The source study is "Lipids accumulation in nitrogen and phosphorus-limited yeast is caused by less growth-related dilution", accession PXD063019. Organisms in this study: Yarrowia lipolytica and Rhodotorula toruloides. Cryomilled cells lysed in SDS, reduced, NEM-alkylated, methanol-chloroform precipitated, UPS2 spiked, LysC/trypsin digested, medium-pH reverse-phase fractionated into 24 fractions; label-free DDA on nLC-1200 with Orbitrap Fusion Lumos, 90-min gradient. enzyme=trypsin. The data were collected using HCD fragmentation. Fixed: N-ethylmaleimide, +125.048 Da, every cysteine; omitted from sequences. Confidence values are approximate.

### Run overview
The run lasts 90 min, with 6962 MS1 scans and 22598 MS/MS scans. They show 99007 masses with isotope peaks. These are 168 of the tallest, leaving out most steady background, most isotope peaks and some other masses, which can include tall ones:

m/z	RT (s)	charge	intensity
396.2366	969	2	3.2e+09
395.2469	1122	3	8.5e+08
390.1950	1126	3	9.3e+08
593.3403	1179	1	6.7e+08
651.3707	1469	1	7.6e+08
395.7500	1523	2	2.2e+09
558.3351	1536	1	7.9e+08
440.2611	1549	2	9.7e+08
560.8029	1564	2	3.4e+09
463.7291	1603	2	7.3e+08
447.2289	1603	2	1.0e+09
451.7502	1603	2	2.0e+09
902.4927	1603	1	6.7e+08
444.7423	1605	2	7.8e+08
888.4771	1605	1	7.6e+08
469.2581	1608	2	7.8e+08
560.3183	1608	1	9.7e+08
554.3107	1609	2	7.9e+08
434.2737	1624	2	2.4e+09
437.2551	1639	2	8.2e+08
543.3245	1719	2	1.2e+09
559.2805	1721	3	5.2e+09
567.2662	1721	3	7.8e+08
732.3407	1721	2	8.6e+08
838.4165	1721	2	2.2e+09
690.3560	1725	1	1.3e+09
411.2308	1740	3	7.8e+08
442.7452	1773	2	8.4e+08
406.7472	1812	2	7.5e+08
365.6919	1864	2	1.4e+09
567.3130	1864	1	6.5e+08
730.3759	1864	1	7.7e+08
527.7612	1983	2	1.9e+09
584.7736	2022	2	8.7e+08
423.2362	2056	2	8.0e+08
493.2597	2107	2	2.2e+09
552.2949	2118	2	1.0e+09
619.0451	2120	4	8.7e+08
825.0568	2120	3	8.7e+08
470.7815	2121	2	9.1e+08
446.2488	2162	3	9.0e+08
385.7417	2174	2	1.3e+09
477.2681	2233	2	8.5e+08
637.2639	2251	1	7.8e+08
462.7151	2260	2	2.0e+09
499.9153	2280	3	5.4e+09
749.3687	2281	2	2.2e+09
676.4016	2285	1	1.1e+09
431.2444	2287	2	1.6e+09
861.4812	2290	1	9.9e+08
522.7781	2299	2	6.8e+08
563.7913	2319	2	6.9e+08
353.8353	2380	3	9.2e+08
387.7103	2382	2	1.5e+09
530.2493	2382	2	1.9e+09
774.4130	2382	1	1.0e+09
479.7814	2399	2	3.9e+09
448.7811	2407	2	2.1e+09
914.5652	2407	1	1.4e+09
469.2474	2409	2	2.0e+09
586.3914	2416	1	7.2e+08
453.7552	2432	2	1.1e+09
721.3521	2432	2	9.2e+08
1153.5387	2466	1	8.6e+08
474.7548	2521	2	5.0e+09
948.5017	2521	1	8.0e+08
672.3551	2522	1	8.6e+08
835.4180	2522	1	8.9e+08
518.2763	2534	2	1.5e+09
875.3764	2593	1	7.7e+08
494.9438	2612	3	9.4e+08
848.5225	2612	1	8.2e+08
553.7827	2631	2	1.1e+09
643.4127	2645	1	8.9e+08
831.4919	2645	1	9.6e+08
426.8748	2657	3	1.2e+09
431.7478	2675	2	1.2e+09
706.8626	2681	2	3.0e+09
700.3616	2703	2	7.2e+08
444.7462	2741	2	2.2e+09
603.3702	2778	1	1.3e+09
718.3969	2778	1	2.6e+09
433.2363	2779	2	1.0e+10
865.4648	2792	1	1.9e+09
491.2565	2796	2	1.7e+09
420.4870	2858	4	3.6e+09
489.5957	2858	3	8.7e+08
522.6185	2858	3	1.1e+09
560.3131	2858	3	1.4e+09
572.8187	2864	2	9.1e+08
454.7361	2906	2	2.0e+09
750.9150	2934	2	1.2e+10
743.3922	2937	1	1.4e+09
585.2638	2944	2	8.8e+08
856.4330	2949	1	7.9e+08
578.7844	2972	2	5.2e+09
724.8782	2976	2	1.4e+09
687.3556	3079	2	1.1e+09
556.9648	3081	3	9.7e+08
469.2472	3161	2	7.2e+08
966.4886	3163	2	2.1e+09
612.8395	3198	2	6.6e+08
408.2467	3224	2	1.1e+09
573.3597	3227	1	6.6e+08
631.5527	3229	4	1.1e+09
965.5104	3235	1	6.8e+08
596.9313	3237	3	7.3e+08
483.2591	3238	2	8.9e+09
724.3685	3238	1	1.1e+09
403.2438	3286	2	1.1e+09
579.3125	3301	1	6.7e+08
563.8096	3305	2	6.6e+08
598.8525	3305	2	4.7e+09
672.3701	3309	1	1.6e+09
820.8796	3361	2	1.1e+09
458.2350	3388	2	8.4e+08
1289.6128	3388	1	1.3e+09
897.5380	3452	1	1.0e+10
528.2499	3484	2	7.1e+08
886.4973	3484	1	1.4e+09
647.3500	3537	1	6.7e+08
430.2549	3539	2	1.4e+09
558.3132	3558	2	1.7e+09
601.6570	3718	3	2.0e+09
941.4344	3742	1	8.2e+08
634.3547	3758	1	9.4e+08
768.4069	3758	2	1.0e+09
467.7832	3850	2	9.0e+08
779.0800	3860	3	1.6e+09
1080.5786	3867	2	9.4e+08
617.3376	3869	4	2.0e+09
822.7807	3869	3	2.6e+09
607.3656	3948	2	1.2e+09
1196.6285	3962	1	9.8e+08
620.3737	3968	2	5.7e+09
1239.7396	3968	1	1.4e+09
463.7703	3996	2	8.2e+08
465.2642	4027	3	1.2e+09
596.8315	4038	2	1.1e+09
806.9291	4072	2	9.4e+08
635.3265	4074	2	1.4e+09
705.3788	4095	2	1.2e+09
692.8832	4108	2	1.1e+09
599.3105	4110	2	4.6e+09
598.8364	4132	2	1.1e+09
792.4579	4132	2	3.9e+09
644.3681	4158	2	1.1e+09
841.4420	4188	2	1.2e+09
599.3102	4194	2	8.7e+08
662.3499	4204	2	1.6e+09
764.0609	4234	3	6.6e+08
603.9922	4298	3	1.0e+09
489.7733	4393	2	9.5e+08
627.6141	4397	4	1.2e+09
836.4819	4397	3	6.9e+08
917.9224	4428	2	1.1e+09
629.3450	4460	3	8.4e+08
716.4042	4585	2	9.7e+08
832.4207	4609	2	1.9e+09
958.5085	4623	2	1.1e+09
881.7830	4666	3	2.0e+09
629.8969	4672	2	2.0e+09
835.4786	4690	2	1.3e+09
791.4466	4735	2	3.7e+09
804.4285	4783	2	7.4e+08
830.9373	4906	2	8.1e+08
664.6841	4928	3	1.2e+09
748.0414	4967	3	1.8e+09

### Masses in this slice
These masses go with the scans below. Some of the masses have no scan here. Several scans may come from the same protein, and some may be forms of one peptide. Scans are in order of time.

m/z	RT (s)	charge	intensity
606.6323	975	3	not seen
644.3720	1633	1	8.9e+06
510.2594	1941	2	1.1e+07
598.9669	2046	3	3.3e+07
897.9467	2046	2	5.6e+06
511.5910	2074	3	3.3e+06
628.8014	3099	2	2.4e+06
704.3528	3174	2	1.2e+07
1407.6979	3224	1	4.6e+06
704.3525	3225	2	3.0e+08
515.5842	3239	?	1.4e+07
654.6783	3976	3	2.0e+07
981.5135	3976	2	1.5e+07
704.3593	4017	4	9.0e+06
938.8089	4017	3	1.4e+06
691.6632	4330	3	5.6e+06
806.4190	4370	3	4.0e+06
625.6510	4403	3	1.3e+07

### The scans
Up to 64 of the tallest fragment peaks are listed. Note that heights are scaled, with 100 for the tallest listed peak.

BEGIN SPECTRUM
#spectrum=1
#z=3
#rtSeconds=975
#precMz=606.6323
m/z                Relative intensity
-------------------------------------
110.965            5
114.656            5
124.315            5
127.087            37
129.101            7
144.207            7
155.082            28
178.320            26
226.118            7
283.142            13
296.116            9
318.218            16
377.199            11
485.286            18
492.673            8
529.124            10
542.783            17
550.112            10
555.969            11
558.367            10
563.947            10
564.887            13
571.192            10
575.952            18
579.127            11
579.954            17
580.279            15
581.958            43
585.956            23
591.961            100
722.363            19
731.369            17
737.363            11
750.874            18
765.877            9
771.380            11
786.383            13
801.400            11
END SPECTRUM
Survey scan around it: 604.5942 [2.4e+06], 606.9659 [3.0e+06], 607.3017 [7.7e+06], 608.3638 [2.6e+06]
Peaks accounted for: none
Peptide: not identified

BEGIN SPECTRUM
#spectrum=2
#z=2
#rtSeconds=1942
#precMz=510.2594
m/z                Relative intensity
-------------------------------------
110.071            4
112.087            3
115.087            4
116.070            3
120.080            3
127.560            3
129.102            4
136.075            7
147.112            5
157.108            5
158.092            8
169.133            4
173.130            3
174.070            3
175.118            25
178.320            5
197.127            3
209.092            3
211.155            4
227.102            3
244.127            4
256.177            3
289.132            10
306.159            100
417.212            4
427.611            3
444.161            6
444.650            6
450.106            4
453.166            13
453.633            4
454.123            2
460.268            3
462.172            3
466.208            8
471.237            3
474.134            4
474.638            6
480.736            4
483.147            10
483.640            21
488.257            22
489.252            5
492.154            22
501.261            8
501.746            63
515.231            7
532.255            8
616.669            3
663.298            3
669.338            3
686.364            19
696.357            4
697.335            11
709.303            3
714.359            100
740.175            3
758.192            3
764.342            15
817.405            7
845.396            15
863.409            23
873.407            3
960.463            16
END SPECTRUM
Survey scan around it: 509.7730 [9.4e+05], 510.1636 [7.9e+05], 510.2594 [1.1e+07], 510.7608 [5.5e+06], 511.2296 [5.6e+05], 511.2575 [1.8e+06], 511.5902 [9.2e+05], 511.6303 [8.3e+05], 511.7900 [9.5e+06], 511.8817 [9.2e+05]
Peaks accounted for: 714.359 [b6] | 306.159 [y2] | 501.746 [prec-NH3++] | 175.118 [y1] | 863.409 [y7] | 488.257 [b4] | 686.364 [a6] | 764.342 [y6] | 845.396 [b7] | 697.335 [b6-NH3] | 289.132 [y2-NH3] | 501.261 [prec-H2O++] | 532.255 [y4] | 158.092 [y1-NH3] | 515.231 [y4-NH3] | 817.405 [a7] | 157.108 [y1-H2O] | 696.357 [b6-H2O] | 112.087 [imm R-NH3] | 460.268 [a4] | 227.102 [PE internal] | 256.177 [b2] | 471.237 [b4-NH3] | 209.092 [PE-H2O internal] | 663.298 [y5]
Peptide: RVTMPEMR, 99%

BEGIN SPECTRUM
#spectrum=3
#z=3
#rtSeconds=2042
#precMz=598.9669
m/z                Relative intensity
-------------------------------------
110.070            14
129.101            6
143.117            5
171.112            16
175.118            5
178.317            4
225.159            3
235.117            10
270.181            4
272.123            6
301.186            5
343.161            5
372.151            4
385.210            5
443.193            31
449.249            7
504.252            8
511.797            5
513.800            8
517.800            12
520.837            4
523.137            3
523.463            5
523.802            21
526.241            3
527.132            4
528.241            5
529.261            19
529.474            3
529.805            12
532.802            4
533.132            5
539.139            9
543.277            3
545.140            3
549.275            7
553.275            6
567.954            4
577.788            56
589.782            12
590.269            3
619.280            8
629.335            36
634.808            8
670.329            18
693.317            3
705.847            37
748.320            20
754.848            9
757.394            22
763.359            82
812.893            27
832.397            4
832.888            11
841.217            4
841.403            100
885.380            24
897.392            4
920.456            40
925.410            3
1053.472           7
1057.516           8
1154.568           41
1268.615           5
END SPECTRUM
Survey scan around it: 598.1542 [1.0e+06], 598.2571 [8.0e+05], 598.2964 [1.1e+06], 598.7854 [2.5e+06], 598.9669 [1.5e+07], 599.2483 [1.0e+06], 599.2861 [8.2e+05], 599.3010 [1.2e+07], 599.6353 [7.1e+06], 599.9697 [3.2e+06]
Peaks accounted for: 841.403 [y16++] | 763.359 [y14++] | 577.788 [y10++] | 1154.568 [y10] | 920.456 [y8] | 705.847 [y13++] | 629.335 [y6] | 812.893 [y15++] | 757.394 [y7] | 529.261 [y9++] | 670.329 [y12++] | 171.112 [b2] | 110.070 [imm H] | 832.888 [y16-NH3++] | 235.117 [PH internal] | 754.848 [y14-NH3++] | 634.808 [y11++] | 1057.516 [y9] | 272.123 [GVD internal] | 385.210 [b4] | 175.118 [y1] | 143.117 [a2] | 1268.615 [y11] | 343.161 [GVDA internal] | 832.397 [y16-H2O++] | 372.151 [DAAN internal] | 270.181 [b3] | 526.241 [PHYQ internal]
Peptide: IGVDAANPHYQPASQAR, 99%

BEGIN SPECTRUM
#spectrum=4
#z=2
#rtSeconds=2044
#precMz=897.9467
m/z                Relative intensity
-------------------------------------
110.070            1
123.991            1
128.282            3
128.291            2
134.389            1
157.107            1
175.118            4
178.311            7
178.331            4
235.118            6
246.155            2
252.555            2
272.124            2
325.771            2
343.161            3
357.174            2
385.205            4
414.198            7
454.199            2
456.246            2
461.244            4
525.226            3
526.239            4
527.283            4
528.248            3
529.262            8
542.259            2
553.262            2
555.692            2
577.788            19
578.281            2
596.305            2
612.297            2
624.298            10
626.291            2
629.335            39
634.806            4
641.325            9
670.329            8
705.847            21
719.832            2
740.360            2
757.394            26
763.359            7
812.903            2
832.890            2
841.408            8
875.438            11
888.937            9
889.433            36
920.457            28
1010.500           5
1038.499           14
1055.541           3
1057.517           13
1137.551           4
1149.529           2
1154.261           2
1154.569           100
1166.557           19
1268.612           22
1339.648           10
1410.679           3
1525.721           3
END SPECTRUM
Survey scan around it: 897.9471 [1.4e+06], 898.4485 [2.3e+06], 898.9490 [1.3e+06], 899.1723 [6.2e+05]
Same neutral mass as scan 3, at another charge and at about the same time. The peaks in common include that scan's y10, y10++, y11, y11++, y12++, y13++, y14++ and y16++.
Peaks accounted for: 1154.569 [y10] | 629.335 [y6] | 889.433 [prec-NH3++] | 920.457 [y8] | 757.394 [y7] | 1268.612 [y11] | 705.847 [y13++] | 1166.557 [b11] | 577.788 [y10++] | 1038.499 [b10] | 1057.517 [y9] | 875.438 [b9] | 624.298 [b7-NH3] | 1339.648 [y12] | 641.325 [b7] | 888.937 [prec-H2O++] | 529.262 [y9++] | 670.329 [y12++] | 841.408 [y16++] | 763.359 [y14++] | 235.118 [PH internal] | 1010.500 [a10] | 527.283 [b6] | 385.205 [b4] | 175.118 [y1] | 1137.551 [y10-NH3] | 634.806 [y11++] | 461.244 [y4] | 526.239 [PHYQ internal] | 1410.679 [y13] | 343.161 [GVDA internal] | 1525.721 [y14] | 1149.529 [b11-NH3] | 272.124 [GVD internal] | 740.360 [y7-NH3] | 456.246 [b5] | 832.890 [y16-NH3++] | 357.174 [VDAA internal] | 246.155 [y2] | 626.291 [y11-NH3++] | 157.107 [y1-H2O] | 110.070 [imm H]
Peptide: IGVDAANPHYQPASQAR, 99%

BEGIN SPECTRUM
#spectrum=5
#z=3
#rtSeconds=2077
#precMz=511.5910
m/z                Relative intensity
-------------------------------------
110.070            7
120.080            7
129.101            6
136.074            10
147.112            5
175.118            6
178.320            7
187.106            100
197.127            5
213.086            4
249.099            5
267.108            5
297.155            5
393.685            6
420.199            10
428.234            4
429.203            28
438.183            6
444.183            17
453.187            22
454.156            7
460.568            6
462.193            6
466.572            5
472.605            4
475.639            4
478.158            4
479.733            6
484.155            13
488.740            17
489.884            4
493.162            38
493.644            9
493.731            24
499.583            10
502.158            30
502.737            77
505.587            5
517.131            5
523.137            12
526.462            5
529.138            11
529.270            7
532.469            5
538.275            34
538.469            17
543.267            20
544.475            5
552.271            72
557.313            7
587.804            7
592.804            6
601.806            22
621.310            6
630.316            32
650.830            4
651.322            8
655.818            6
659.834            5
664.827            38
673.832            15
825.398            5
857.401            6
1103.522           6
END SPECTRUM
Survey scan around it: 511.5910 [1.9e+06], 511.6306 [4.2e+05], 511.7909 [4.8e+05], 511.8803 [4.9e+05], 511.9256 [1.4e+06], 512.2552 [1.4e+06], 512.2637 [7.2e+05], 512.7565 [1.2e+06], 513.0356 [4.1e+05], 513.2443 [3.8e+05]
Peaks accounted for: 187.106 [y2] | 502.737 [b8++] | 552.271 [b9++] | 664.827 [b12-H2O++] | 630.316 [b11++] | 429.203 [b7++] | 493.731 [b8-H2O++] | 601.806 [b10++] | 543.267 [b9-H2O++] | 673.832 [b12++] | 420.199 [b7-H2O++] | 110.070 [imm H] | 120.080 [imm F] | 857.401 [b7] | 592.804 [b10-H2O++] | 393.685 [b6++] | 621.310 [b11-H2O++] | 505.587 [prec-H2O+++] | 267.108 [b2] | 249.099 [b2-H2O]
Peptide: EHERPHAFVVGSPA, 99%

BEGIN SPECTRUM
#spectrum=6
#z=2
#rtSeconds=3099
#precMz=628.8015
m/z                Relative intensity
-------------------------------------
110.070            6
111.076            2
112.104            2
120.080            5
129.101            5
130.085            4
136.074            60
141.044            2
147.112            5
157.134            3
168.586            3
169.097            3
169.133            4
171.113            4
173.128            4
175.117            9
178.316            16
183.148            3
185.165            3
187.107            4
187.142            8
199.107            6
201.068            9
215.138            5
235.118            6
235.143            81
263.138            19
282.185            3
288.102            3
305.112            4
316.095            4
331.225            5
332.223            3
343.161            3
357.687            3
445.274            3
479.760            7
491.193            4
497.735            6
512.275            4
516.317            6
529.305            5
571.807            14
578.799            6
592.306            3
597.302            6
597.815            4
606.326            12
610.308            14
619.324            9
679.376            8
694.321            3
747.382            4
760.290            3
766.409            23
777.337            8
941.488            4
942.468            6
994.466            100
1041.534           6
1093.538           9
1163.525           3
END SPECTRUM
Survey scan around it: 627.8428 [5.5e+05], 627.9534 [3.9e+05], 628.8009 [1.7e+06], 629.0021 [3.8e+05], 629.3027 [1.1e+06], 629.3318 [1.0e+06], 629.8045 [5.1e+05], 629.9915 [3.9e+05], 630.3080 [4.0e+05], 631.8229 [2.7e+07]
Peaks accounted for: 994.466 [y8] | 235.143 [a2] | 136.074 [imm Y] | 766.409 [y7] | 263.138 [b2] | 1093.538 [y9] | 679.376 [y6] | 516.317 [y5] | 497.735 [y8++] | 147.112 [y1] | 129.101 [y1-H2O] | 130.085 [y1-NH3] | 491.193 [b3] | 316.095 [CS internal] | 445.274 [y4] | 288.102 [CS-CO internal]
Peptide: YVCSYANIAK, 99%

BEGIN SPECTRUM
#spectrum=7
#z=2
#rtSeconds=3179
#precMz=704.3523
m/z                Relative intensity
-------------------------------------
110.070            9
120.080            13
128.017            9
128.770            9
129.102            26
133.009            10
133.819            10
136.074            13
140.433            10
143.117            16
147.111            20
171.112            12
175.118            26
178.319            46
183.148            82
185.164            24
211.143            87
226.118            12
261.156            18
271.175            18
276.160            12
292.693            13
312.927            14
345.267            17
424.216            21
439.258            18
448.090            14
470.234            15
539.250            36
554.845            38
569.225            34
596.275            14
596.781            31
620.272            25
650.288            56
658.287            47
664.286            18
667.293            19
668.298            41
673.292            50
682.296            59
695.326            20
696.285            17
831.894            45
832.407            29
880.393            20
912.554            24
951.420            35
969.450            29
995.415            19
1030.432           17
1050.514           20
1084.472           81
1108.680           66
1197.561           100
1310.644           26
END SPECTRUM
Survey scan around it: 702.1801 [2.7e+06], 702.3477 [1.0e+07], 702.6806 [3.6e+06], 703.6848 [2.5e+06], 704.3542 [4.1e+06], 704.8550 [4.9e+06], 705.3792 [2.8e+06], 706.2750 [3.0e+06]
Peaks accounted for: 1197.561 [y10] | 211.143 [b2] | 183.148 [a2] | 1084.472 [y9] | 539.250 [y4] | 969.450 [y8] | 1310.644 [y11] | 129.102 [y1-H2O] | 424.216 [y3] | 147.111 [y1] | 439.258 [b4] | 261.156 [y2] | 136.074 [imm Y]
Peptide: PLIDTESIDYNK, 99%

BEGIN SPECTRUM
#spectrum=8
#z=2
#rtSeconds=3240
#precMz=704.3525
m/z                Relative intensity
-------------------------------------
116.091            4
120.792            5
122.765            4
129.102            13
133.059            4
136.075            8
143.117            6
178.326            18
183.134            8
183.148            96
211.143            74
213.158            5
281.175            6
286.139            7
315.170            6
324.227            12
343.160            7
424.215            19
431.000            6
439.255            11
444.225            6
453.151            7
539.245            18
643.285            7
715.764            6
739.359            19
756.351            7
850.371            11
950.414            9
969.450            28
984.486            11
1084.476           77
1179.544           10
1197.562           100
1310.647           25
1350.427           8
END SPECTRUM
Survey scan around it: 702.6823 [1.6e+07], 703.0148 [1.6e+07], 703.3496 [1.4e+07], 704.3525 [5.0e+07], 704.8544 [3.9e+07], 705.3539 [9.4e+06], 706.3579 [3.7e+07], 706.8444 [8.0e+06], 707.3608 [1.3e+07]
The same precursor as scan 7. The peaks in common include scan 7's b2, b4, y3, y4, y8, y9, y10 and y11.
Peaks accounted for: 1197.562 [y10] | 183.148 [a2] | 1084.476 [y9] | 211.143 [b2] | 969.450 [y8] | 1310.647 [y11] | 424.215 [y3] | 739.359 [y6] | 539.245 [y4] | 129.102 [y1-H2O] | 324.227 [b3] | 984.486 [b9] | 439.255 [b4] | 1179.544 [y10-H2O] | 136.075 [imm Y]
Peptide: PLIDTESIDYNK, 99%

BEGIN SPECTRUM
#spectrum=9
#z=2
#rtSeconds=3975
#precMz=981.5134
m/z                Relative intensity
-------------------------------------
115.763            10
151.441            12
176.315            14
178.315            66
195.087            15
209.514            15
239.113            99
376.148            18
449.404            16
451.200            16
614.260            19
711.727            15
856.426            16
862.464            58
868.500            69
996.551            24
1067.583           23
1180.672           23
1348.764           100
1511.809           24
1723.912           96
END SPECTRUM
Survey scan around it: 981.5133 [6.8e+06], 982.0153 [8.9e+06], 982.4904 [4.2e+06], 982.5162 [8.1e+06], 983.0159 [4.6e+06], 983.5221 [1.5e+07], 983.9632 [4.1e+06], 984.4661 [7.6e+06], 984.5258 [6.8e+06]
Peaks accounted for: 1348.764 [y13] | 239.113 [b2] | 1723.912 [y16] | 868.500 [y8] | 862.464 [y16++] | 1511.809 [y14] | 996.551 [y9] | 1180.672 [y11] | 1067.583 [y10] | 614.260 [b5] | 376.148 [PDY internal] | 451.200 [b4]
Peptide: THPDYPALAQPAPIFAPR, 90%

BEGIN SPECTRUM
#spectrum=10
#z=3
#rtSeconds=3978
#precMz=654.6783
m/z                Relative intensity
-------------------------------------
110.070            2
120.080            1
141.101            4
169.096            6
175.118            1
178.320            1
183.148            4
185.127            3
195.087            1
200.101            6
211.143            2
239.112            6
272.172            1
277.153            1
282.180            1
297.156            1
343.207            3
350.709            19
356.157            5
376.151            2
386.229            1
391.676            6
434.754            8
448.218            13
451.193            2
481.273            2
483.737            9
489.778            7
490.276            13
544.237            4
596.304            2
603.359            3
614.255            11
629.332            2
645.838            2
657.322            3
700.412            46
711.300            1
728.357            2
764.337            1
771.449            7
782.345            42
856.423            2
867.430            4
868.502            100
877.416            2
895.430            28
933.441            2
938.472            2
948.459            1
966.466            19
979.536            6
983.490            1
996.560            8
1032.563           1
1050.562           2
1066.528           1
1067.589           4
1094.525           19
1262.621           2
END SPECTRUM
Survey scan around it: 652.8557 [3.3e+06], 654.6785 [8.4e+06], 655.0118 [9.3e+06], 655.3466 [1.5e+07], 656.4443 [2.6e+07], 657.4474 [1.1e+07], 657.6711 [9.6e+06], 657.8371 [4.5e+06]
The same neutral mass as scan 9, in a different charge state and at about the same time. Shared peaks include scan 9's b2, b4, b5, y8, y9 and y10.
Peaks accounted for: 868.502 [y8] | 700.412 [y6] | 782.345 [b7] | 895.430 [b8] | 1094.525 [b10] | 966.466 [b9] | 350.709 [y6++] | 448.218 [b8++] | 490.276 [y4] | 614.255 [b5] | 483.737 [b9++] | 434.754 [y8++] | 996.560 [y9] | 771.449 [y7] | 200.101 [AQ internal] | 169.096 [PA internal] | 391.676 [b7++] | 239.112 [b2] | 979.536 [y9-NH3] | 356.157 [b6++] | 141.101 [PA-CO internal] | 544.237 [PDYPA internal] | 183.148 [PI-CO internal] | 867.430 [a8] | 1067.589 [y10] | 603.359 [y5] | 657.322 [PDYPAL internal] | 343.207 [y3] | 185.127 [AL internal] | 376.151 [PDY internal] | 877.416 [b8-H2O] | 1262.621 [b12] | 211.143 [PI internal] | 938.472 [a9] | 1050.562 [y10-NH3] | 451.193 [b4] | 481.273 [PALAQ internal] | 110.070 [imm H] | 764.337 [b7-H2O] | 1066.528 [a10] | 297.156 [AQP internal] | 272.172 [y2] | 948.459 [b9-H2O] | 386.229 [y7++] | 120.080 [imm F] | 282.180 [PAL internal] | 175.118 [y1]
Peptide: THPDYPALAQPAPIFAPR, 99%

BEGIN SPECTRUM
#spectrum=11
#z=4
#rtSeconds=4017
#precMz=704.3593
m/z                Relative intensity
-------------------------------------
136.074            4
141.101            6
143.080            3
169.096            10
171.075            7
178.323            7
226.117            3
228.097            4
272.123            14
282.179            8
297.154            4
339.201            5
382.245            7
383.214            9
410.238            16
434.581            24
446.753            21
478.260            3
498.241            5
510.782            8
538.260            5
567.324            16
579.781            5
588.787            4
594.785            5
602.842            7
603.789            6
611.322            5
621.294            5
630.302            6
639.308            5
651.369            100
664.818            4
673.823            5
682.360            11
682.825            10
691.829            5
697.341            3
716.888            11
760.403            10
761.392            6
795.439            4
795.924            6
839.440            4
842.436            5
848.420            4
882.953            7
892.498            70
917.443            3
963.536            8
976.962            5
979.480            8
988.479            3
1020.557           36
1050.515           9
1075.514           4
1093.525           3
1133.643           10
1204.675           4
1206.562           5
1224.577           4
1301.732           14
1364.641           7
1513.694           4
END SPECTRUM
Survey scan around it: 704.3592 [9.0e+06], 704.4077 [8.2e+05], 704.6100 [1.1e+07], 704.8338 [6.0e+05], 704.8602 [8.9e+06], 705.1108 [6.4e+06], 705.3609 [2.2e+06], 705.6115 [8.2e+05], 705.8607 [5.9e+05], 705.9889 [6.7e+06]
Peaks accounted for: 651.369 [y13++] | 892.498 [y8] | 1020.557 [y10] | 434.581 [y13+++] | 446.753 [y8++] | 410.238 [PALGA internal] | 567.324 [y11++] | 272.123 [b3-H2O] | 1301.732 [y13] | 716.888 [y14++] | 682.360 [y6] | 169.096 [PA internal] | 682.825 [b15-H2O++] | 760.403 [y15++] | 1133.643 [y11] | 383.214 [y3] | 1050.515 [b11] | 510.782 [y10++] | 963.536 [y9] | 979.480 [b10] | 282.179 [PAL internal] | 171.075 [b2-H2O] | 602.842 [y12++] | 1364.641 [b15-H2O] | 882.953 [y18++] | 603.789 [b13-H2O++] | 141.101 [PA-CO internal] | 795.924 [y16++] | 1206.562 [b13-H2O] | 339.201 [PALG internal] | 842.436 [y26+++] | 611.322 [y5] | 639.308 [b14-H2O++] | 691.829 [b15++] | 498.241 [y4] | 1224.577 [b13] | 1513.694 [b16] | 839.440 [y17++] | 1204.675 [y12] | 795.439 [y7] | 478.260 [y14+++] | 917.443 [b20-H2O++] | 226.117 [GAP internal]
Peptide: STTPVDHAGLASSASMPALGAPIALDHAR, 99%

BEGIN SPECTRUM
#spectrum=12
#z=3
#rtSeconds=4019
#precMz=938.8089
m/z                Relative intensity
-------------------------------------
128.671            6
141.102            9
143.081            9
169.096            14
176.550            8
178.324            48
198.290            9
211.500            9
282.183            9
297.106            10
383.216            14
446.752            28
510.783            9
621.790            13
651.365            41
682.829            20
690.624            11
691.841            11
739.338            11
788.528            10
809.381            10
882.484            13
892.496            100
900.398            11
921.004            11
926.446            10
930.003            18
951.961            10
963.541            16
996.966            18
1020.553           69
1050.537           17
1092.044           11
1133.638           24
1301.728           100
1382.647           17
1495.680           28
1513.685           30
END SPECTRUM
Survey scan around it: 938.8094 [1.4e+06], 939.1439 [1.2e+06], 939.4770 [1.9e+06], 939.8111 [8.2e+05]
The same neutral mass as scan 11, at another charge and at about the same time. The peaks in common include that scan's y8, y8++, y9, y10, y10++, y11, y13 and y13++.
Peaks accounted for: 892.496 [y8] | 1301.728 [y13] | 1020.553 [y10] | 651.365 [y13++] | 1513.685 [b16] | 1495.680 [b16-H2O] | 446.752 [y8++] | 1133.638 [y11] | 682.829 [b15-H2O++] | 1382.647 [b15] | 1050.537 [b11] | 963.541 [y9] | 169.096 [PA internal] | 383.216 [y3] | 691.841 [b15++] | 926.446 [b20++] | 809.381 [b8] | 510.783 [y10++] | 282.183 [PAL internal] | 141.102 [PA-CO internal]
Peptide: STTPVDHAGLASSASMPALGAPIALDHAR, 90%

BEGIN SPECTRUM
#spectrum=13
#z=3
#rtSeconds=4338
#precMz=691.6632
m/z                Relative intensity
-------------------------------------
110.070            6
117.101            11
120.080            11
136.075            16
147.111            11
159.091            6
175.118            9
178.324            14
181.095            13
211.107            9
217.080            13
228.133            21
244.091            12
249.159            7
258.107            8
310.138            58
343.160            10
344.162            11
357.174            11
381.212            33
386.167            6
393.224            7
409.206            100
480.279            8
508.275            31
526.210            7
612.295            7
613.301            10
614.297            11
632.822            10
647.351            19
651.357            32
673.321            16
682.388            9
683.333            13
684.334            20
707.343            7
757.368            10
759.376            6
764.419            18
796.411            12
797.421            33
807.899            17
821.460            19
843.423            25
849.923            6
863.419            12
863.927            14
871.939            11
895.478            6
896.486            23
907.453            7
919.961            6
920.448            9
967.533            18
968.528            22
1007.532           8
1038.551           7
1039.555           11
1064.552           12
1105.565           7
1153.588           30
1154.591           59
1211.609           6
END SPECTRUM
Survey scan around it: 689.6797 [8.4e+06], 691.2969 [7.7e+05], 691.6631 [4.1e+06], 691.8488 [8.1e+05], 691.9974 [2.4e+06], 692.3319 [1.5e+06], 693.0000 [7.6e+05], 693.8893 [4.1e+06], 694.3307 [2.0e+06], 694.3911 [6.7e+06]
Peaks accounted for: 651.357 [y5] | 843.423 [y16++] | 821.460 [y7] | 807.899 [y15++] | 1064.552 [y9] | 120.080 [imm F] | 632.822 [y11-H2O++] | 757.368 [y14++] | 175.118 [y1] | 1007.532 [y8] | 907.453 [y18++] | 110.070 [imm H] | 159.091 [imm W] | 1211.609 [y10]
Peptide: N[Deamidated]GSGAATSSGAFGWGLPEHLR, 90%

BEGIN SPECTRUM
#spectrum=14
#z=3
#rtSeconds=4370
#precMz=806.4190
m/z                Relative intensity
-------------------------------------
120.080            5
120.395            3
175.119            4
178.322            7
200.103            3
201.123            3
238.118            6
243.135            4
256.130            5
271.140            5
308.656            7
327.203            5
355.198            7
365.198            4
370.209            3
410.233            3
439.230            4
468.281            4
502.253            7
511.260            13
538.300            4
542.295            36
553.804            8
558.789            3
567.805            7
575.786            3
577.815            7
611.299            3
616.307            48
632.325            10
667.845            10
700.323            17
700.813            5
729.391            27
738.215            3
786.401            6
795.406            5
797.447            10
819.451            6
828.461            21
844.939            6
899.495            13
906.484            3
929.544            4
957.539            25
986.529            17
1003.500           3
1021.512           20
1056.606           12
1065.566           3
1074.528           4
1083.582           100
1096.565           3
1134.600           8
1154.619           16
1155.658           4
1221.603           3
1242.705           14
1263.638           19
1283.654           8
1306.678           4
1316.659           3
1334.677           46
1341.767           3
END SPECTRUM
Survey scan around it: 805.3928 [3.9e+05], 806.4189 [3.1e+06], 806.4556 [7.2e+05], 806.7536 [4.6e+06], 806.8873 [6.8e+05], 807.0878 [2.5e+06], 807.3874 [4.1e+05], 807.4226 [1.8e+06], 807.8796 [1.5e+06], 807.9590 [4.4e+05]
Peaks accounted for: 1083.582 [y10] | 616.307 [y5] | 1334.677 [b13] | 542.295 [y10++] | 729.391 [y6] | 828.461 [y7] | 1021.512 [b10] | 1263.638 [b12] | 986.529 [y9] | 1154.619 [y11] | 511.260 [b10++] | 899.495 [y8] | 667.845 [b13++] | 632.325 [b12++] | 1134.600 [b11] | 1283.654 [y12] | 577.815 [y11++] | 567.805 [b11++] | 355.198 [PSAV internal] | 308.656 [y5++] | 502.253 [b10-H2O++] | 844.939 [b17++] | 819.451 [b8] | 786.401 [b16-H2O++] | 238.118 [APS-H2O internal] | 256.130 [APS internal] | 795.406 [b16++] | 120.080 [imm F] | 1306.678 [a13] | 365.198 [y6++] | 243.135 [LE internal] | 175.119 [y1] | 468.281 [PSAVL internal] | 1003.500 [b10-H2O] | 1065.566 [y10-H2O] | 201.123 [LS internal] | 906.484 [b9] | 1316.659 [b13-H2O] | 410.233 [b8++]
Peptide: FLHGGPPLSDLEAPSAVLPQSER, 99%

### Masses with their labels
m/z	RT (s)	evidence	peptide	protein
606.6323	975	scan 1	unknown	-
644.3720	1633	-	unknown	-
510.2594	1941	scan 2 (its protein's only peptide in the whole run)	RVTMPEMR	PHD-type domain-containing protein (A0A2T0ADP8) (rests on one peptide)
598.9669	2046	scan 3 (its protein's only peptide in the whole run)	IGVDAANPHYQPASQAR	Uncharacterized protein (A0A0K3CMB8) (rests on one peptide)
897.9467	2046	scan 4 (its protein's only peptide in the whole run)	IGVDAANPHYQPASQAR	Uncharacterized protein (A0A0K3CMB8) (rests on one peptide)
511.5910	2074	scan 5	EHERPHAFVVGSPA	NAD dependent oxidoreductase (A0A511KGB8)
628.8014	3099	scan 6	YVCSYANIAK	NAD dependent oxidoreductase (A0A511KGB8)
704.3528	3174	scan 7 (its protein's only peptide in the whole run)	PLIDTESIDYNK	Protein phosphatase PP2A regulatory subunit B (A0A511KC36) (rests on one peptide)
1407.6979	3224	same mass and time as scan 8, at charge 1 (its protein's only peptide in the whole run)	PLIDTESIDYNK	Protein phosphatase PP2A regulatory subunit B (A0A511KC36) (rests on one peptide)
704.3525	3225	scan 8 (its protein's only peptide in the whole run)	PLIDTESIDYNK	Protein phosphatase PP2A regulatory subunit B (A0A511KC36) (rests on one peptide)
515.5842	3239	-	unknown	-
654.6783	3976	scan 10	THPDYPALAQPAPIFAPR	Uncharacterized protein (A0A0K3CMY3)
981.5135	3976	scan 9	THPDYPALAQPAPIFAPR	Uncharacterized protein (A0A0K3CMY3)
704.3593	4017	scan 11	STTPVDHAGLASSASMPALGAPIALDHAR	Uncharacterized protein (A0A0K3CMY3)
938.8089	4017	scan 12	STTPVDHAGLASSASMPALGAPIALDHAR	Uncharacterized protein (A0A0K3CMY3)
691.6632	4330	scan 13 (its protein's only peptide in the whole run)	N[Deamidated]GSGAATSSGAFGWGLPEHLR	PHD-type domain-containing protein (A0A2T0ADP8) (rests on one peptide)
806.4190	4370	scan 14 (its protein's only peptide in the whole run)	FLHGGPPLSDLEAPSAVLPQSER	BY PROTMAP: gi|472581542|gb|EMS19276.1| DDHD domain containing protein [Rhodosporidium toruloides NP11] gi|647397005|emb|CDR39772.1| RHTO0S04e09120g1_1 [Rhodosporidium toruloides] (A0A0K3C754) (rests on one peptide)
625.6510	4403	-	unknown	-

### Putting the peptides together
- Scans 2 and 13: 2 peptides of PHD-type domain-containing protein (AAT19DRAFT_13157, A0A2T0ADP8). These scans cover residues 496-516 and 556-563 of its 702 residues.
- Scans 5 and 6: 2 peptides of NAD dependent oxidoreductase (Rt10032_c08g3437, A0A511KGB8). These scans cover residues 122-135 and 223-232 of its 439 residues.
- Scans 9, 10, 11 and 12: 2 peptides of Uncharacterized protein (FGENESH: predicted gene_12.83, A0A0K3CMY3). These scans cover residues 263-280 and 496-524 of its 565 residues.